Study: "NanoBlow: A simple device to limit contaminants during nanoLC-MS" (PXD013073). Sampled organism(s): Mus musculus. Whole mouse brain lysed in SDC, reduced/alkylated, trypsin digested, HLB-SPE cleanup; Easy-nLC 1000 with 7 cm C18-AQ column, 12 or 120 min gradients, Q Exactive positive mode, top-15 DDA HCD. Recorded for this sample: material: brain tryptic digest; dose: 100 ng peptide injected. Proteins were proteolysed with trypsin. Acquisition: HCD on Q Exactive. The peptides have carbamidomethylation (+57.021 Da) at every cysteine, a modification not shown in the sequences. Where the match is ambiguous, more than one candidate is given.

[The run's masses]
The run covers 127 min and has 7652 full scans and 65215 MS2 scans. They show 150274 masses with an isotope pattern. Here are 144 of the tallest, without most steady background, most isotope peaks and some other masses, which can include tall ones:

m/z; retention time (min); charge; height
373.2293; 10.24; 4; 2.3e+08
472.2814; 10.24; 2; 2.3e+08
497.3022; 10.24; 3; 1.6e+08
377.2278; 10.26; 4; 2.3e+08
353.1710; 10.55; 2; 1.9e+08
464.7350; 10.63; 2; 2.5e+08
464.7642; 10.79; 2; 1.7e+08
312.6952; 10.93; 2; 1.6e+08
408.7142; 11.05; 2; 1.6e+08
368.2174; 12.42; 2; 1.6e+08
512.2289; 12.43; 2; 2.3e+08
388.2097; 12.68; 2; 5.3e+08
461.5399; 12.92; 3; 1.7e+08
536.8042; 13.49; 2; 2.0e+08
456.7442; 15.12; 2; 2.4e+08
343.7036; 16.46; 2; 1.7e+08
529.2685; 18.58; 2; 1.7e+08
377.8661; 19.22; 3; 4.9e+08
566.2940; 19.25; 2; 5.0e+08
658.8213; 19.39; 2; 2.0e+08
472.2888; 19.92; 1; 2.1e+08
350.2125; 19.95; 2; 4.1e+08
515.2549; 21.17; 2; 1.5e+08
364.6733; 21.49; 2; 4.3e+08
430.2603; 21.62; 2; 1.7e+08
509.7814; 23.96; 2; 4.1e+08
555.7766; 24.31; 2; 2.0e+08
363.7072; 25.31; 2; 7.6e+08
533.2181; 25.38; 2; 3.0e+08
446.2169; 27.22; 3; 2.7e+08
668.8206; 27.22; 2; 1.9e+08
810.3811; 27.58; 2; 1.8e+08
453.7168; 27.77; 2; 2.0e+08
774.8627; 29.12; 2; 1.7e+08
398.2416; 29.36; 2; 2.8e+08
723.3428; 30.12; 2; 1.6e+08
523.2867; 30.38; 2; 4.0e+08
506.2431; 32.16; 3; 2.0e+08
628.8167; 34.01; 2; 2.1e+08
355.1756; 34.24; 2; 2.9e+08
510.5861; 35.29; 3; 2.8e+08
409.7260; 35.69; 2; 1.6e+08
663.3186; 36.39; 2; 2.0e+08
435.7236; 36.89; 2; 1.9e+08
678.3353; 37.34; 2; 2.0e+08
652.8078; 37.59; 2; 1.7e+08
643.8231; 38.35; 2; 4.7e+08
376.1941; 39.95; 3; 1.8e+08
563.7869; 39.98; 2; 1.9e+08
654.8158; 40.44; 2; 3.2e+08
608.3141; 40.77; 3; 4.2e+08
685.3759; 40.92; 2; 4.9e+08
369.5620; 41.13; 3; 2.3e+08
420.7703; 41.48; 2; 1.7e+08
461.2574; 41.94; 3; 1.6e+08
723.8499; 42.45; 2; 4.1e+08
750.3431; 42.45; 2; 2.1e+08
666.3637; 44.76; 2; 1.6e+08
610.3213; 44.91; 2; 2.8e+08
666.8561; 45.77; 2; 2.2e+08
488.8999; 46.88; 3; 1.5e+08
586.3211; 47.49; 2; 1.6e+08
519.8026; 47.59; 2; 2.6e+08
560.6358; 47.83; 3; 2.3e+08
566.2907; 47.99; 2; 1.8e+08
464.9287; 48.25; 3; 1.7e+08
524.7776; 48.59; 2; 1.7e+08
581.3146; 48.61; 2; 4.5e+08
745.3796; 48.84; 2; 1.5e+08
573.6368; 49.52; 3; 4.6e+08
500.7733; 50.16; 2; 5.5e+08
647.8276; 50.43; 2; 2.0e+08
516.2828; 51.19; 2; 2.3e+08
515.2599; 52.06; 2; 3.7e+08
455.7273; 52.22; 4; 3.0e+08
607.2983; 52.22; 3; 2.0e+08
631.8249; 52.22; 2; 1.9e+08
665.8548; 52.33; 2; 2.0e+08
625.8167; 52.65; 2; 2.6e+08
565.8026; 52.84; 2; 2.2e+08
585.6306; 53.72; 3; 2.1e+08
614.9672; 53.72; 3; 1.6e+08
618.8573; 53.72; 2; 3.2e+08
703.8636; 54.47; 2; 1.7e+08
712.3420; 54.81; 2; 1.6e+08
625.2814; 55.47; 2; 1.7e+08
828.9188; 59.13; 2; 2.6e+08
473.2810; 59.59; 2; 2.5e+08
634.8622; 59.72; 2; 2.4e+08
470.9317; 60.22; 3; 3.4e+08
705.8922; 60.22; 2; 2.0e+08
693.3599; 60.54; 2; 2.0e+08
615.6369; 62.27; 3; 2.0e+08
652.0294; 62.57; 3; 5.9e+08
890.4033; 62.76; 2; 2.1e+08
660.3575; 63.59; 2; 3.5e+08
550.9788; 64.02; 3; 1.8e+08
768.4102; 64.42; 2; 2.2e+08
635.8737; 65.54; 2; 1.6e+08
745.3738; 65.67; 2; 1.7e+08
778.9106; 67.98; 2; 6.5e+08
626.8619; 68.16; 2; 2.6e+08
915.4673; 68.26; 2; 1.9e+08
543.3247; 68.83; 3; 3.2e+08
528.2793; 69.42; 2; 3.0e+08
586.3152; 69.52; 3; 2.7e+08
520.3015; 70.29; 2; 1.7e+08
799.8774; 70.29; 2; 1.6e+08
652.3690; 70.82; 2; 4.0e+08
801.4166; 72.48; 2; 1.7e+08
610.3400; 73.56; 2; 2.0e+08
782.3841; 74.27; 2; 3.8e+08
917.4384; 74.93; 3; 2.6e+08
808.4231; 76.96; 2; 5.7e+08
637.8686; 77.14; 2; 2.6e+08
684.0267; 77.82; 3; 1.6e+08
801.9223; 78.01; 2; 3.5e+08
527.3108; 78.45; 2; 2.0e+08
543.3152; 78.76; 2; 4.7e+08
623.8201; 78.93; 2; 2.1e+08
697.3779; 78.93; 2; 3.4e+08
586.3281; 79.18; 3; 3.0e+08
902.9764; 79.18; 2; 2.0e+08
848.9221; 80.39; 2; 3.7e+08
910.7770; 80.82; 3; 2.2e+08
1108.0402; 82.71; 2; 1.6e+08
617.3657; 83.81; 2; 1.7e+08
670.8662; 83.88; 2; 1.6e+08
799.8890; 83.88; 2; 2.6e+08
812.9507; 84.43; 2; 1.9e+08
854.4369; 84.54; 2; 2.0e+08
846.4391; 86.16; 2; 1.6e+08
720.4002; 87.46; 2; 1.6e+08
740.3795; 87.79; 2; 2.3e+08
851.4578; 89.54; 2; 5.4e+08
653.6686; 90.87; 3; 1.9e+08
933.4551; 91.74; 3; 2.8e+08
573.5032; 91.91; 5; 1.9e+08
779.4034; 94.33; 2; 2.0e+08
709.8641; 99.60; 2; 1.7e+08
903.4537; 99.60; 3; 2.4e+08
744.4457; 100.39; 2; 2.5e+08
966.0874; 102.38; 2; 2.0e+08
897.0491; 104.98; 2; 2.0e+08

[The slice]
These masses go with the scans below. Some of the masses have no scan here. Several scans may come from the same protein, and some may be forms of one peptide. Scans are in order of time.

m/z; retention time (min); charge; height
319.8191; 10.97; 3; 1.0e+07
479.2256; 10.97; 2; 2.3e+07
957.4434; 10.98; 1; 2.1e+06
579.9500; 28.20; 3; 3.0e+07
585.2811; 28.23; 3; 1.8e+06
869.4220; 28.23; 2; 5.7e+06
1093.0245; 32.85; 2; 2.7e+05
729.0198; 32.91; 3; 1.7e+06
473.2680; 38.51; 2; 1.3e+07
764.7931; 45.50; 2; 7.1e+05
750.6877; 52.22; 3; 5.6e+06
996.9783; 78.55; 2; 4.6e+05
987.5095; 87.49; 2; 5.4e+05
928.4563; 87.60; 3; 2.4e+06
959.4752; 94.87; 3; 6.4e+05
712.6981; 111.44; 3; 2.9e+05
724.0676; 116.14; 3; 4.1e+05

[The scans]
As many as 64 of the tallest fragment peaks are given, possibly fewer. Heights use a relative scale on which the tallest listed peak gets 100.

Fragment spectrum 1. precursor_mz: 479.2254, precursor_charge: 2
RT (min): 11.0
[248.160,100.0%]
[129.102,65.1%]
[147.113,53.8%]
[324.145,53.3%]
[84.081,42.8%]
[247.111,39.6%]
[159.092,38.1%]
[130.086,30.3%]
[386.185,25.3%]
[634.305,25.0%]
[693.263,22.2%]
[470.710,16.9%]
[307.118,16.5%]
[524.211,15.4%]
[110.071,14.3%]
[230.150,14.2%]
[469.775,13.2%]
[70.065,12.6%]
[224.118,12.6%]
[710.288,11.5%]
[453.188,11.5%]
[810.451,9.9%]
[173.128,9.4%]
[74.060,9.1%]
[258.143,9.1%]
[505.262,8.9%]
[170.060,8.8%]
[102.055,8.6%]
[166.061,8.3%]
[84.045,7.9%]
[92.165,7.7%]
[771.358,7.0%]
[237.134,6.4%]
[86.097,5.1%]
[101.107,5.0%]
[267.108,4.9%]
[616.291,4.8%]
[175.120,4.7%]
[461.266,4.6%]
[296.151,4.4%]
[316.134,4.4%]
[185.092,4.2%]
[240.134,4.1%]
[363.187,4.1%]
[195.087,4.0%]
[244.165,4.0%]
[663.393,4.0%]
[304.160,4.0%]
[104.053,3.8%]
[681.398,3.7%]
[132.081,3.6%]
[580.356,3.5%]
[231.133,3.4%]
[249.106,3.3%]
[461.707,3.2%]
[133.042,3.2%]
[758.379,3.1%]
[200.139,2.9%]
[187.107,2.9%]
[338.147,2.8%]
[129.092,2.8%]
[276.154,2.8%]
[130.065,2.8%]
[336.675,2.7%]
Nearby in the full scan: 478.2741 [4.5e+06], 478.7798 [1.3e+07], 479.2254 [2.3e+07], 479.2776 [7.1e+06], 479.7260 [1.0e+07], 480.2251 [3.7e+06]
Leading candidate: WHEAADTK
Confidence: 99%
Not ruled out: -
From: Dihydropyrimidinase-related protein 1 (Crmp1, P97427)
Fragment annotation: 147.113 is y1, 248.160 is y2, 363.187 is y3, 505.262 is y5, 634.305 is y6, 771.358 is y7, 386.185 is y7^2, 324.145 is b2, 453.188 is b3, 710.288 is b6, 129.102 is y1-H2O, 130.086 is y1-NH3, 230.150 is y2-H2O, 231.133 is y2-NH3, 616.291 is y6-H2O, 296.151 is a2, 470.710 is precursor-NH3^2, 267.108 is int(HE), 338.147 is int(HEA), 74.060 is immonium T, 84.045 is immonium E-H2O, 84.081 is immonium K-NH3, 101.107 is immonium K, 102.055 is immonium E, 110.071 is immonium H, 159.092 is immonium W

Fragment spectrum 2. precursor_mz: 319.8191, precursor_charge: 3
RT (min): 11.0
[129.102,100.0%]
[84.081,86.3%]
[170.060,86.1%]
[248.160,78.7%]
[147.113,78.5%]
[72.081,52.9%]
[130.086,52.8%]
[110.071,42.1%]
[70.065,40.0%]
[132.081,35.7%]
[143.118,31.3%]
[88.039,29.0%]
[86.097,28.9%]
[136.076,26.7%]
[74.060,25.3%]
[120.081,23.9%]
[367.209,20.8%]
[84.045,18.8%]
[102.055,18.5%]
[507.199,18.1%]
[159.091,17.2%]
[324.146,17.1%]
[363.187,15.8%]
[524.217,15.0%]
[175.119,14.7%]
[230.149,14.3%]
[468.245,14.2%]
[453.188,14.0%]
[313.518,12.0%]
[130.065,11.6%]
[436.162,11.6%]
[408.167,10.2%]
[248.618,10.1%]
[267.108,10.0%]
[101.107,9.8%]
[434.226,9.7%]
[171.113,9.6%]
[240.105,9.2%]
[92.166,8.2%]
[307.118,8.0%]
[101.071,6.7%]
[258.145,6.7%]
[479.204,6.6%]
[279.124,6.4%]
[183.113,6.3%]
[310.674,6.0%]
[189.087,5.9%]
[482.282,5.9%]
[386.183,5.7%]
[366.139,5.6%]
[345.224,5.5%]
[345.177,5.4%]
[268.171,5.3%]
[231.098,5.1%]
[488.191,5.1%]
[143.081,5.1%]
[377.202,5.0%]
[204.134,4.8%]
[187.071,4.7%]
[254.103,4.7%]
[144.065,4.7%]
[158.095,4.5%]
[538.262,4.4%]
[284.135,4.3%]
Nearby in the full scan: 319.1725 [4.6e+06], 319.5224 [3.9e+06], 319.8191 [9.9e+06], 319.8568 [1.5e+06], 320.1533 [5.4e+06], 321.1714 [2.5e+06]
Same neutral mass as scan 1, in a different charge state and at about the same time. Recurring here: that scan's b2, b3, y1, y2, y3 and y7^2.
Leading candidate: WHEAADTK
Confidence: 99%
Not ruled out: -
From: Dihydropyrimidinase-related protein 1 (Crmp1, P97427)
Fragment annotation: 147.113 is y1, 74.060 is y1^2, 248.160 is y2, 363.187 is y3, 434.226 is y4, 386.183 is y7^2, 324.146 is b2, 453.188 is b3, 129.102 is y1-H2O, 130.086 is y1-NH3, 230.149 is y2-H2O, 345.177 is y3-H2O, 84.045 is immonium E-H2O, 84.081 is immonium K-NH3, 88.039 is immonium D, 101.107 is immonium K, 102.055 is immonium E, 110.071 is immonium H, 159.091 is immonium W

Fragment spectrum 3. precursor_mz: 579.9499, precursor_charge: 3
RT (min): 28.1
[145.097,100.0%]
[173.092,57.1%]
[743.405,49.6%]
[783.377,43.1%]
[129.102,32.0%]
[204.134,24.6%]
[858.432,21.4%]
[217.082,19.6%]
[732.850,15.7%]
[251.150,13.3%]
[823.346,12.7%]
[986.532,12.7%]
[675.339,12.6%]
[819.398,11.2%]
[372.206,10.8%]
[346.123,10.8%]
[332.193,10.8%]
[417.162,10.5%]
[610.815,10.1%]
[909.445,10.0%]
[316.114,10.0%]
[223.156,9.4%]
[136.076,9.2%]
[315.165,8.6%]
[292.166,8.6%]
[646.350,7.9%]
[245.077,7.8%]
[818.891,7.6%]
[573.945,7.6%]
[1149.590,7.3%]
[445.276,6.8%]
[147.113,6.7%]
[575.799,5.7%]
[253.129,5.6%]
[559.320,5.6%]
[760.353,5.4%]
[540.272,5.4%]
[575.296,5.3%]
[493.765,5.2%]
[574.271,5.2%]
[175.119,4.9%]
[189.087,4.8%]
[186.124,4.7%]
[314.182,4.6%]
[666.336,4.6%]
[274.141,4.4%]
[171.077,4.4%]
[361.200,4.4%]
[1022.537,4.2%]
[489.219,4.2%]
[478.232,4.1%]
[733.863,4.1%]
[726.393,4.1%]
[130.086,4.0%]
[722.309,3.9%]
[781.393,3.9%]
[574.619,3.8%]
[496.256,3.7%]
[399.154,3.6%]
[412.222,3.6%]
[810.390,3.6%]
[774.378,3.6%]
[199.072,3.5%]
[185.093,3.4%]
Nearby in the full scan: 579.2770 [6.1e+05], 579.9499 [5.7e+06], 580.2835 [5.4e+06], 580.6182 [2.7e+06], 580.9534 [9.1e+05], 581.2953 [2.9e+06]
Leading candidate: TATDEAYKDPSNLQGK
Confidence: 99%
Not ruled out: -
From: Spectrin alpha chain, non-erythrocytic 1 (Sptan1, P16546)
Fragment annotation: 147.113 is y1, 204.134 is y2, 332.193 is y3, 445.276 is y4, 559.320 is y5, 646.350 is y6, 743.405 is y7, 372.206 is y7^2, 858.432 is y8, 986.532 is y9, 493.765 is y9^2, 1149.590 is y10, 575.296 is y10^2, 610.815 is y11^2, 675.339 is y12^2, 732.850 is y13^2, 783.377 is y14^2, 818.891 is y15^2, 173.092 is b2, 274.141 is b3, 129.102 is y1-H2O, 130.086 is y1-NH3, 186.124 is y2-H2O, 314.182 is y3-H2O, 315.165 is y3-NH3, 666.336 is y12-H2O^2, 774.378 is y14-H2O^2, 489.219 is b9-H2O^2, 145.097 is a2, 573.945 is precursor-H2O^3, 574.271 is precursor-NH3^3, 185.093 is int(PS), 189.087 is int(TD-CO), 199.072 is int(TD-H2O), 217.082 is int(TD), 245.077 is int(DE), 292.166 is int(YK), 316.114 is int(DEA), 346.123 is int(TDE), 412.222 is int(PSNL), 417.162 is int(ATDE), 478.232 is int(AYKD), 136.076 is immonium Y, 575.799 is y10^2 isotope, 819.398 is y15^2 isotope

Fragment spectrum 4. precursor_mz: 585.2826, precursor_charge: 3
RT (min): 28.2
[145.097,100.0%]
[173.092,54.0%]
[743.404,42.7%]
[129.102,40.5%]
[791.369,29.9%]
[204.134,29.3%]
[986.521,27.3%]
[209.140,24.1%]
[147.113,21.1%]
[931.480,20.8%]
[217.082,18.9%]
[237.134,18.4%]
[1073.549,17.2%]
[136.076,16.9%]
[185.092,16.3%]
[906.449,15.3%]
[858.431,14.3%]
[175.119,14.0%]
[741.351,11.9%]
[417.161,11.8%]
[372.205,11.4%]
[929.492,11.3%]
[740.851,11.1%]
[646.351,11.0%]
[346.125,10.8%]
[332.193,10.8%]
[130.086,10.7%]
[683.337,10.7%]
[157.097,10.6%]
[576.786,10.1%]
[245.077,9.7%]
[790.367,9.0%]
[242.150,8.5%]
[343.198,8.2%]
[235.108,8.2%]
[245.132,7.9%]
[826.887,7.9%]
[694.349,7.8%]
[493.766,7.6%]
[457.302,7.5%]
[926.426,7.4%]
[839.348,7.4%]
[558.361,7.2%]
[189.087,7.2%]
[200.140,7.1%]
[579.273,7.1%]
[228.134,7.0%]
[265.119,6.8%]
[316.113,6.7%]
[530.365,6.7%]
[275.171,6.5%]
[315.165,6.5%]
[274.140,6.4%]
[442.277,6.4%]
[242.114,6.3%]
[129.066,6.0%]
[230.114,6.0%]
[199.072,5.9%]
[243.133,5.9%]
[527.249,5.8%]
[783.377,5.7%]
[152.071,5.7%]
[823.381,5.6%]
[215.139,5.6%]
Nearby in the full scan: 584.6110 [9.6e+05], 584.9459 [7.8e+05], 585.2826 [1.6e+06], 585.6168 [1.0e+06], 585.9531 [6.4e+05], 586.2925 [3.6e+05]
Leading candidate: no confident match

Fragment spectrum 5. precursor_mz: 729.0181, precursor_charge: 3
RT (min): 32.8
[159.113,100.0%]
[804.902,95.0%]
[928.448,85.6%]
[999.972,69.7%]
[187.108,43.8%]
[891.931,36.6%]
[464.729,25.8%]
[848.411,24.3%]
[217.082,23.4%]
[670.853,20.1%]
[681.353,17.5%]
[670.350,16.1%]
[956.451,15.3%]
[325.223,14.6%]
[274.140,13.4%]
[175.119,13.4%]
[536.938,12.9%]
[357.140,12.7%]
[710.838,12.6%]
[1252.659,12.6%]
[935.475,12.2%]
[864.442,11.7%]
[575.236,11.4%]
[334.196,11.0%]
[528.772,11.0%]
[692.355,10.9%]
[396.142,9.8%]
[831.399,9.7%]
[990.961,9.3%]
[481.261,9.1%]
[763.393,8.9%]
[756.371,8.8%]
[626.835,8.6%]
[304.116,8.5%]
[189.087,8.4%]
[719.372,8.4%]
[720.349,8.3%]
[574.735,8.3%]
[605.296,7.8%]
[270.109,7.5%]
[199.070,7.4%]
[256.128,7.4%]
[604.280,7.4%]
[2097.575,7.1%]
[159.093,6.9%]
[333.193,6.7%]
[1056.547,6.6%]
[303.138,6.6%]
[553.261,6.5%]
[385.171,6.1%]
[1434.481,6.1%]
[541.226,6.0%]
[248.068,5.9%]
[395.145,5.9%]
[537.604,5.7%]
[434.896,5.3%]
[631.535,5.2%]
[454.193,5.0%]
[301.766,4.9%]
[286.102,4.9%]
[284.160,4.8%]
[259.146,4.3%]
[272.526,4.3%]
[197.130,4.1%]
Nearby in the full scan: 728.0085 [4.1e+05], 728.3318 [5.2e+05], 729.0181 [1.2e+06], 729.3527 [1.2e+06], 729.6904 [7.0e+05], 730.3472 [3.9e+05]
Leading candidate: SVSESSPGDSPVKPPEGSSGAAR
Confidence: 99%
Not ruled out: -
From: Caskin-1 (Caskin1, Q6P9K8)
Fragment annotation: 175.119 is y1, 605.296 is y7, 831.399 is y9, 928.448 is y10, 464.729 is y10^2, 1056.547 is y11, 528.772 is y11^2, 1252.659 is y13, 626.835 is y13^2, 670.350 is y14^2, 756.371 is y16^2, 804.902 is y17^2, 848.411 is y18^2, 891.931 is y19^2, 956.451 is y20^2, 999.972 is y21^2, 187.108 is b2, 274.140 is b3, 990.961 is y21-H2O^2, 256.128 is b3-H2O, 385.171 is b4-H2O, 159.113 is a2, 189.087 is int(SE-CO), 197.130 is int(PV), 199.070 is int(SE-H2O), 217.082 is int(SE), 270.109 is int(PGD), 284.160 is int(SPV), 286.102 is int(SES-H2O), 304.116 is int(SES), 325.223 is int(PVK), 357.140 is int(SPGD), 454.193 is int(PGDSP), 553.261 is int(PGDSPV), 670.853 is y14^2 isotope

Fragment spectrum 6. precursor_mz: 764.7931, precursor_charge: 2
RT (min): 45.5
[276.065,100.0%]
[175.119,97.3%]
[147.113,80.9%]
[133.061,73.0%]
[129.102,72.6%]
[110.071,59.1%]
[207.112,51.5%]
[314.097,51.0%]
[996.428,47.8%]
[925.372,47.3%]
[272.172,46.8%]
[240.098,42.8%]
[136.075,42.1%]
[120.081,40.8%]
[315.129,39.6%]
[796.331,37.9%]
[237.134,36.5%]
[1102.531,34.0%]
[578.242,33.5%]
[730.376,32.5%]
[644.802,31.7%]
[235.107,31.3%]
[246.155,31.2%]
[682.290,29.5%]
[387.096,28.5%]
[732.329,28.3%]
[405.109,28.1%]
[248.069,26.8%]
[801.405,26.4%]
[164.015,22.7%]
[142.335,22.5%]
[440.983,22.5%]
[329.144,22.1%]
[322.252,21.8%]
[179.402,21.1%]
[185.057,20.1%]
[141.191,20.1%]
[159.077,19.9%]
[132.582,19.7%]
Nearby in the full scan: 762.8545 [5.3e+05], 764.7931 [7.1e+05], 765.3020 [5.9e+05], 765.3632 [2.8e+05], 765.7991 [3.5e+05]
Leading candidate: DCEQAENW[+31.9898]M[+15.9949]AAR
Confidence: 85%
Not ruled out: -
From: Spectrin alpha chain, non-erythrocytic 1 (Sptan1, P16546)
Fragment annotation: 175.119 is y1, 246.155 is y2, 682.290 is y5, 796.331 is y6, 925.372 is y7, 996.428 is y8, 276.065 is b2, 405.109 is b3, 387.096 is b3-H2O, 248.069 is a2, 315.129 is int(AEN), 329.144 is int(EQA)

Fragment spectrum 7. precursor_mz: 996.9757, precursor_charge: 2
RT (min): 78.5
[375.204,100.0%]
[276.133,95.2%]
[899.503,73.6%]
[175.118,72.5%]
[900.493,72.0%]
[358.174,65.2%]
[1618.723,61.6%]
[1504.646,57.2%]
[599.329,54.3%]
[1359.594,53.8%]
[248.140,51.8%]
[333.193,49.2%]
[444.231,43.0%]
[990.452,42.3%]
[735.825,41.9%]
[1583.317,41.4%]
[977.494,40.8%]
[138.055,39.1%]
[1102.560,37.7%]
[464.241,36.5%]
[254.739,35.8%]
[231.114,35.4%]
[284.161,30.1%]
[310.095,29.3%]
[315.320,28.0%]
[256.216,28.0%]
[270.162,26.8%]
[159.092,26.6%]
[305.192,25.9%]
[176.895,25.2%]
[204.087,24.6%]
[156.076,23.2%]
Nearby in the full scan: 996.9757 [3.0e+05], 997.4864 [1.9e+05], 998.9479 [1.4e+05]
Leading candidate: QFVLQ[+0.9840]CDSDPELVQWK
Confidence: 30%
Not ruled out: QFVLQCDSDPELVQ[+0.9840]WK (30%)
The peaks do not settle the modification site.
From: Beta-adrenergic receptor kinase 1 (Grk2, Q99MK8), if the peptide is right
Fragment annotation (best match): 333.193 is y2, 899.503 is y7, 1618.723 is y13, 276.133 is b2, 375.204 is b3, 444.231 is y3-NH3, 1359.594 is y11-NH3, 358.174 is b3-NH3, 599.329 is b5-H2O, 248.140 is a2, 159.092 is immonium W

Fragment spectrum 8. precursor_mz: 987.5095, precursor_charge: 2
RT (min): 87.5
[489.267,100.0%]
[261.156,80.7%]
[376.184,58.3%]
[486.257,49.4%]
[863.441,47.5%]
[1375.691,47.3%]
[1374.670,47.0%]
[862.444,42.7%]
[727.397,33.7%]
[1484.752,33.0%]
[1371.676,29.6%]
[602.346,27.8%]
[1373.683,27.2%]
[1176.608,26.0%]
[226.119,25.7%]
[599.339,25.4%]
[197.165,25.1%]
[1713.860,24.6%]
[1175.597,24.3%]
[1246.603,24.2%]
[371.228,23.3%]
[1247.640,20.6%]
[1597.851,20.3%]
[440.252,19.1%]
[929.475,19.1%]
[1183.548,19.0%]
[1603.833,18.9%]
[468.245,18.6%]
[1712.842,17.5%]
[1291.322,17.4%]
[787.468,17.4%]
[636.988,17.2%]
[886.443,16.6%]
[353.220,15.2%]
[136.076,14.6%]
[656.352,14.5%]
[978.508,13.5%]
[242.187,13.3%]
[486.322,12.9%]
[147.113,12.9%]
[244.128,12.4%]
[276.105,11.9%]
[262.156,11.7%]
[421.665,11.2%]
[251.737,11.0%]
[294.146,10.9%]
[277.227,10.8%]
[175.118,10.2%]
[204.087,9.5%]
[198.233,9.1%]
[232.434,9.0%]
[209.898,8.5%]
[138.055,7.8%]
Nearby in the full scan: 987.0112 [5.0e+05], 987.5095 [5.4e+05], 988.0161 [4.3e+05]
Leading candidate: KIEDLGAAMEEALILDNK isolated at M+1
Confidence: 90%
Not ruled out: -
From: Spectrin alpha chain, non-erythrocytic 1 (Sptan1, P16546)
Fragment annotation: 147.113 is y1, 261.156 is y2, 376.184 is y3, 489.267 is y4, 602.346 is y5, 1175.597 is y10, 242.187 is b2, 371.228 is b3, 486.257 is b4, 599.339 is b5, 656.352 is b6, 727.397 is b7, 929.475 is b9, 1371.676 is b13, 1484.752 is b14, 1597.851 is b15, 244.128 is y2-NH3, 353.220 is b3-H2O, 468.245 is b4-H2O, 978.508 is precursor-NH3^2, 1176.608 is y10 isotope

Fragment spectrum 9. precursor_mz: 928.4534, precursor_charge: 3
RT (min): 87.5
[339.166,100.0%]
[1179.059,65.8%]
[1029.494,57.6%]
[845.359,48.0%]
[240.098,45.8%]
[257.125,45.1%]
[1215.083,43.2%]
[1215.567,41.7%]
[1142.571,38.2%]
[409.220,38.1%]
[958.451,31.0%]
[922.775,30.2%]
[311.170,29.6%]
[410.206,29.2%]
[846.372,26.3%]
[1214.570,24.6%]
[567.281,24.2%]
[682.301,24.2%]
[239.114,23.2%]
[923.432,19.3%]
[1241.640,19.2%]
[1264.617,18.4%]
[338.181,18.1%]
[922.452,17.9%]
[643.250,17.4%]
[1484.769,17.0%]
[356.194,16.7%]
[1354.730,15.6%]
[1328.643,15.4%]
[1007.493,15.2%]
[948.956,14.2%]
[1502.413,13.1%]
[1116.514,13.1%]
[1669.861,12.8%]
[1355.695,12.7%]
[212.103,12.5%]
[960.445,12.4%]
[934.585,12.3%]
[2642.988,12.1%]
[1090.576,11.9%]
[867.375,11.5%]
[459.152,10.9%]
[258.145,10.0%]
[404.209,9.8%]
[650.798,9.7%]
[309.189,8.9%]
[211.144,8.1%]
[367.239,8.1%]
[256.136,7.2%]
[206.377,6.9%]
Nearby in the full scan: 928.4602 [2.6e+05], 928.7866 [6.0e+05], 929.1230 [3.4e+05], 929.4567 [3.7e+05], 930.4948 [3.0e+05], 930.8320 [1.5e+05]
Leading candidate: QQVAPMDDETGKELVLALYDYQEK
Confidence: 99%
Not ruled out: -
From: Spectrin alpha chain, non-erythrocytic 1 (Sptan1, P16546)
Fragment annotation: 404.209 is y3, 567.281 is y4, 682.301 is y5, 845.359 is y6, 958.451 is y7, 1029.494 is y8, 1142.571 is y9, 1241.640 is y10, 1354.730 is y11, 1007.493 is y17^2, 1179.059 is y20^2, 1214.570 is y21^2, 257.125 is b2, 356.194 is b3, 650.798 is b12^2, 258.145 is y2-H2O, 239.114 is b2-H2O, 240.098 is b2-NH3, 338.181 is b3-H2O, 339.166 is b3-NH3, 409.220 is b4-H2O, 410.206 is b4-NH3, 867.375 is b8-H2O, 922.452 is precursor-H2O^3, 922.775 is precursor-NH3^3, 459.152 is int(PMDD)

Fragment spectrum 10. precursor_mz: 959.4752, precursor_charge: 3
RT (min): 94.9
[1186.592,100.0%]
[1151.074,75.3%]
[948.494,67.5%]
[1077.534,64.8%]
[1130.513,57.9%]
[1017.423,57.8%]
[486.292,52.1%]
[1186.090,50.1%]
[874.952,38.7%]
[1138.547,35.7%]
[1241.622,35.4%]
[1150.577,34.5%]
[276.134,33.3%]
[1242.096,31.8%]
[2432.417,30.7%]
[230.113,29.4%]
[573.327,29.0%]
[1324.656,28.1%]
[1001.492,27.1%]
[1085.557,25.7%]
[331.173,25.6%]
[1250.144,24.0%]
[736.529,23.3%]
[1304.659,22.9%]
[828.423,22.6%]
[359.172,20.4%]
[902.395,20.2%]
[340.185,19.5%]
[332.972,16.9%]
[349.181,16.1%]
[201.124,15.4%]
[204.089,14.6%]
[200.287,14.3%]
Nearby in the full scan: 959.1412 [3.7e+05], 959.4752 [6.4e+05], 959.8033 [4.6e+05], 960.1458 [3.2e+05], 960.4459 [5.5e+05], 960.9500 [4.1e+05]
Leading candidate: AGTFQAFEQ[+0.9840]FGQQLLAHGHYASPEIK
Confidence: 60%
Not ruled out: AGTFQAFEQFGQQLLAHGHYASPEIK isolated at M+1 (25%)
Either deamidation, or the instrument picked a heavier isotope.
From: Spectrin alpha chain, non-erythrocytic 1 (Sptan1, P16546)
Fragment annotation (best match): 486.292 is y4, 573.327 is y5, 1001.492 is y9, 1138.547 is y10, 874.952 is y16^2, 948.494 is y17^2, 1077.534 is y19^2, 1151.074 is y20^2, 1186.592 is y21^2, 230.113 is b3, 1304.659 is y12-H2O, 1241.622 is y22-H2O^2, 1242.096 is y22-NH3^2, 359.172 is b4-H2O, 276.134 is int(FQ), 340.185 is int(PEI)

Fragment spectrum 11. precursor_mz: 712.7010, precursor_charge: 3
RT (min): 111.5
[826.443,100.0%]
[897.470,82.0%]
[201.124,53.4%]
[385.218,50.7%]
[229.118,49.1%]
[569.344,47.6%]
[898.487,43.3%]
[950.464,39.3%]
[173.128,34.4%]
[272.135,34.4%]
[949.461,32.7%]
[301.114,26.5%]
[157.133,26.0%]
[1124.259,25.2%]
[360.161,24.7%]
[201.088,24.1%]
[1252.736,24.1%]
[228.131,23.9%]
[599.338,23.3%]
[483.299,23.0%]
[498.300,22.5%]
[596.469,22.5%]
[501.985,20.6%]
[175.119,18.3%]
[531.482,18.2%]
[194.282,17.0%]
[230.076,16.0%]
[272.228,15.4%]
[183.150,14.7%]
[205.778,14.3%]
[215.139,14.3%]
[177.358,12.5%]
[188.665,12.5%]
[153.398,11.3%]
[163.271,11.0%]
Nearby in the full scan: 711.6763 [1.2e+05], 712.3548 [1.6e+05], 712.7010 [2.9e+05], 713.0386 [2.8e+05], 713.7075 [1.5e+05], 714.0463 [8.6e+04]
Leading candidate: ALINADELANDVAGAEALLD[-18.0106]R
Confidence: 40%
Not ruled out: -
From: Spectrin alpha chain, non-erythrocytic 1 (Sptan1, P16546), if the peptide is right
Fragment annotation: 175.119 is y1, 272.135 is y2, 385.218 is y3, 498.300 is y4, 569.344 is y5, 826.443 is y8, 897.470 is y9, 483.299 is b5, 157.133 is a2, 301.114 is int(NAD)

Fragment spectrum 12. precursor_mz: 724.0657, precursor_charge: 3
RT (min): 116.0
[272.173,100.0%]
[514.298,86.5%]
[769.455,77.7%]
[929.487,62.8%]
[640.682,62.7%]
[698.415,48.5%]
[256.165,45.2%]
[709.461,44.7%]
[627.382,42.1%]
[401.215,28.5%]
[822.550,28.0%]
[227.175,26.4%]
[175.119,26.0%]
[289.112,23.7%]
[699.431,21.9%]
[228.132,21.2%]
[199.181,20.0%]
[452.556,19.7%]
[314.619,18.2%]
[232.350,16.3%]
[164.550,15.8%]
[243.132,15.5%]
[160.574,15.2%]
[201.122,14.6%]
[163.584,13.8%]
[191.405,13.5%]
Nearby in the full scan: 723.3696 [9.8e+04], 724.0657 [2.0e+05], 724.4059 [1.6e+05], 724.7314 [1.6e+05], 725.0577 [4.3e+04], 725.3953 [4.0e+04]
Leading candidate: VGVVQLLLSSNMCAALLEPR
Confidence: 99%
Not ruled out: -
From: Caskin-1 (Caskin1, Q6P9K8)
Fragment annotation: 175.119 is y1, 272.173 is y2, 401.215 is y3, 514.298 is y4, 627.382 is y5, 698.415 is y6, 769.455 is y7, 929.487 is y8, 256.165 is b3, 709.461 is b7, 822.550 is b8, 199.181 is int(LL-CO), 201.122 is int(LS), 227.175 is int(LL), 228.132 is int(VQ), 243.132 is int(LE)

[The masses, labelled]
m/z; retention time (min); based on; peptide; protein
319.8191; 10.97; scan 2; WHEAADTK; Crmp1
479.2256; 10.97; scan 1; WHEAADTK; Crmp1
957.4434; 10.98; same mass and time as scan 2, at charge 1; WHEAADTK; Crmp1
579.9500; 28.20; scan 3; TATDEAYKDPSNLQGK; Sptan1
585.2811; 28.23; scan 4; unknown; -
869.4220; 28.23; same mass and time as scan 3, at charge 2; TATDEAYKDPSNLQGK; Sptan1
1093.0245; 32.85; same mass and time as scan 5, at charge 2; SVSESSPGDSPVKPPEGSSGAAR; Caskin1
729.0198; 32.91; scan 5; SVSESSPGDSPVKPPEGSSGAAR; Caskin1
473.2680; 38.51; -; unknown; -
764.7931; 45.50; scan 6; DCEQAENW[+31.9898]M[+15.9949]AAR; Sptan1
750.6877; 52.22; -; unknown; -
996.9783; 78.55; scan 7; QFVLQ[+0.9840]CDSDPELVQWK (only a guess); Grk2, if the peptide is right
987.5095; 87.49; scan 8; KIEDLGAAMEEALILDNK isolated at M+1; Sptan1
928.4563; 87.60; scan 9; QQVAPMDDETGKELVLALYDYQEK; Sptan1
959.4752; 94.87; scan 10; AGTFQAFEQ[+0.9840]FGQQLLAHGHYASPEIK (uncertain); Sptan1
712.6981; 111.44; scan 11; ALINADELANDVAGAEALLD[-18.0106]R (only a guess); Sptan1, if the peptide is right
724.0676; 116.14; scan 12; VGVVQLLLSSNMCAALLEPR; Caskin1

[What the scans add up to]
- Scans 3, 6, 8, 9 and 10: 5 peptides of Spectrin alpha chain, non-erythrocytic 1 (Sptan1, P16546). These scans cover residues 595-610, 958-981, 1392-1417, 1453-1464 and 2264-2281 of its 2472 residues. Scan 11 may belong here too.
- Scans 5 and 12: 2 peptides of Caskin-1 (Caskin1, Q6P9K8). These scans cover residues 161-180 and 423-445 of its 1431 residues.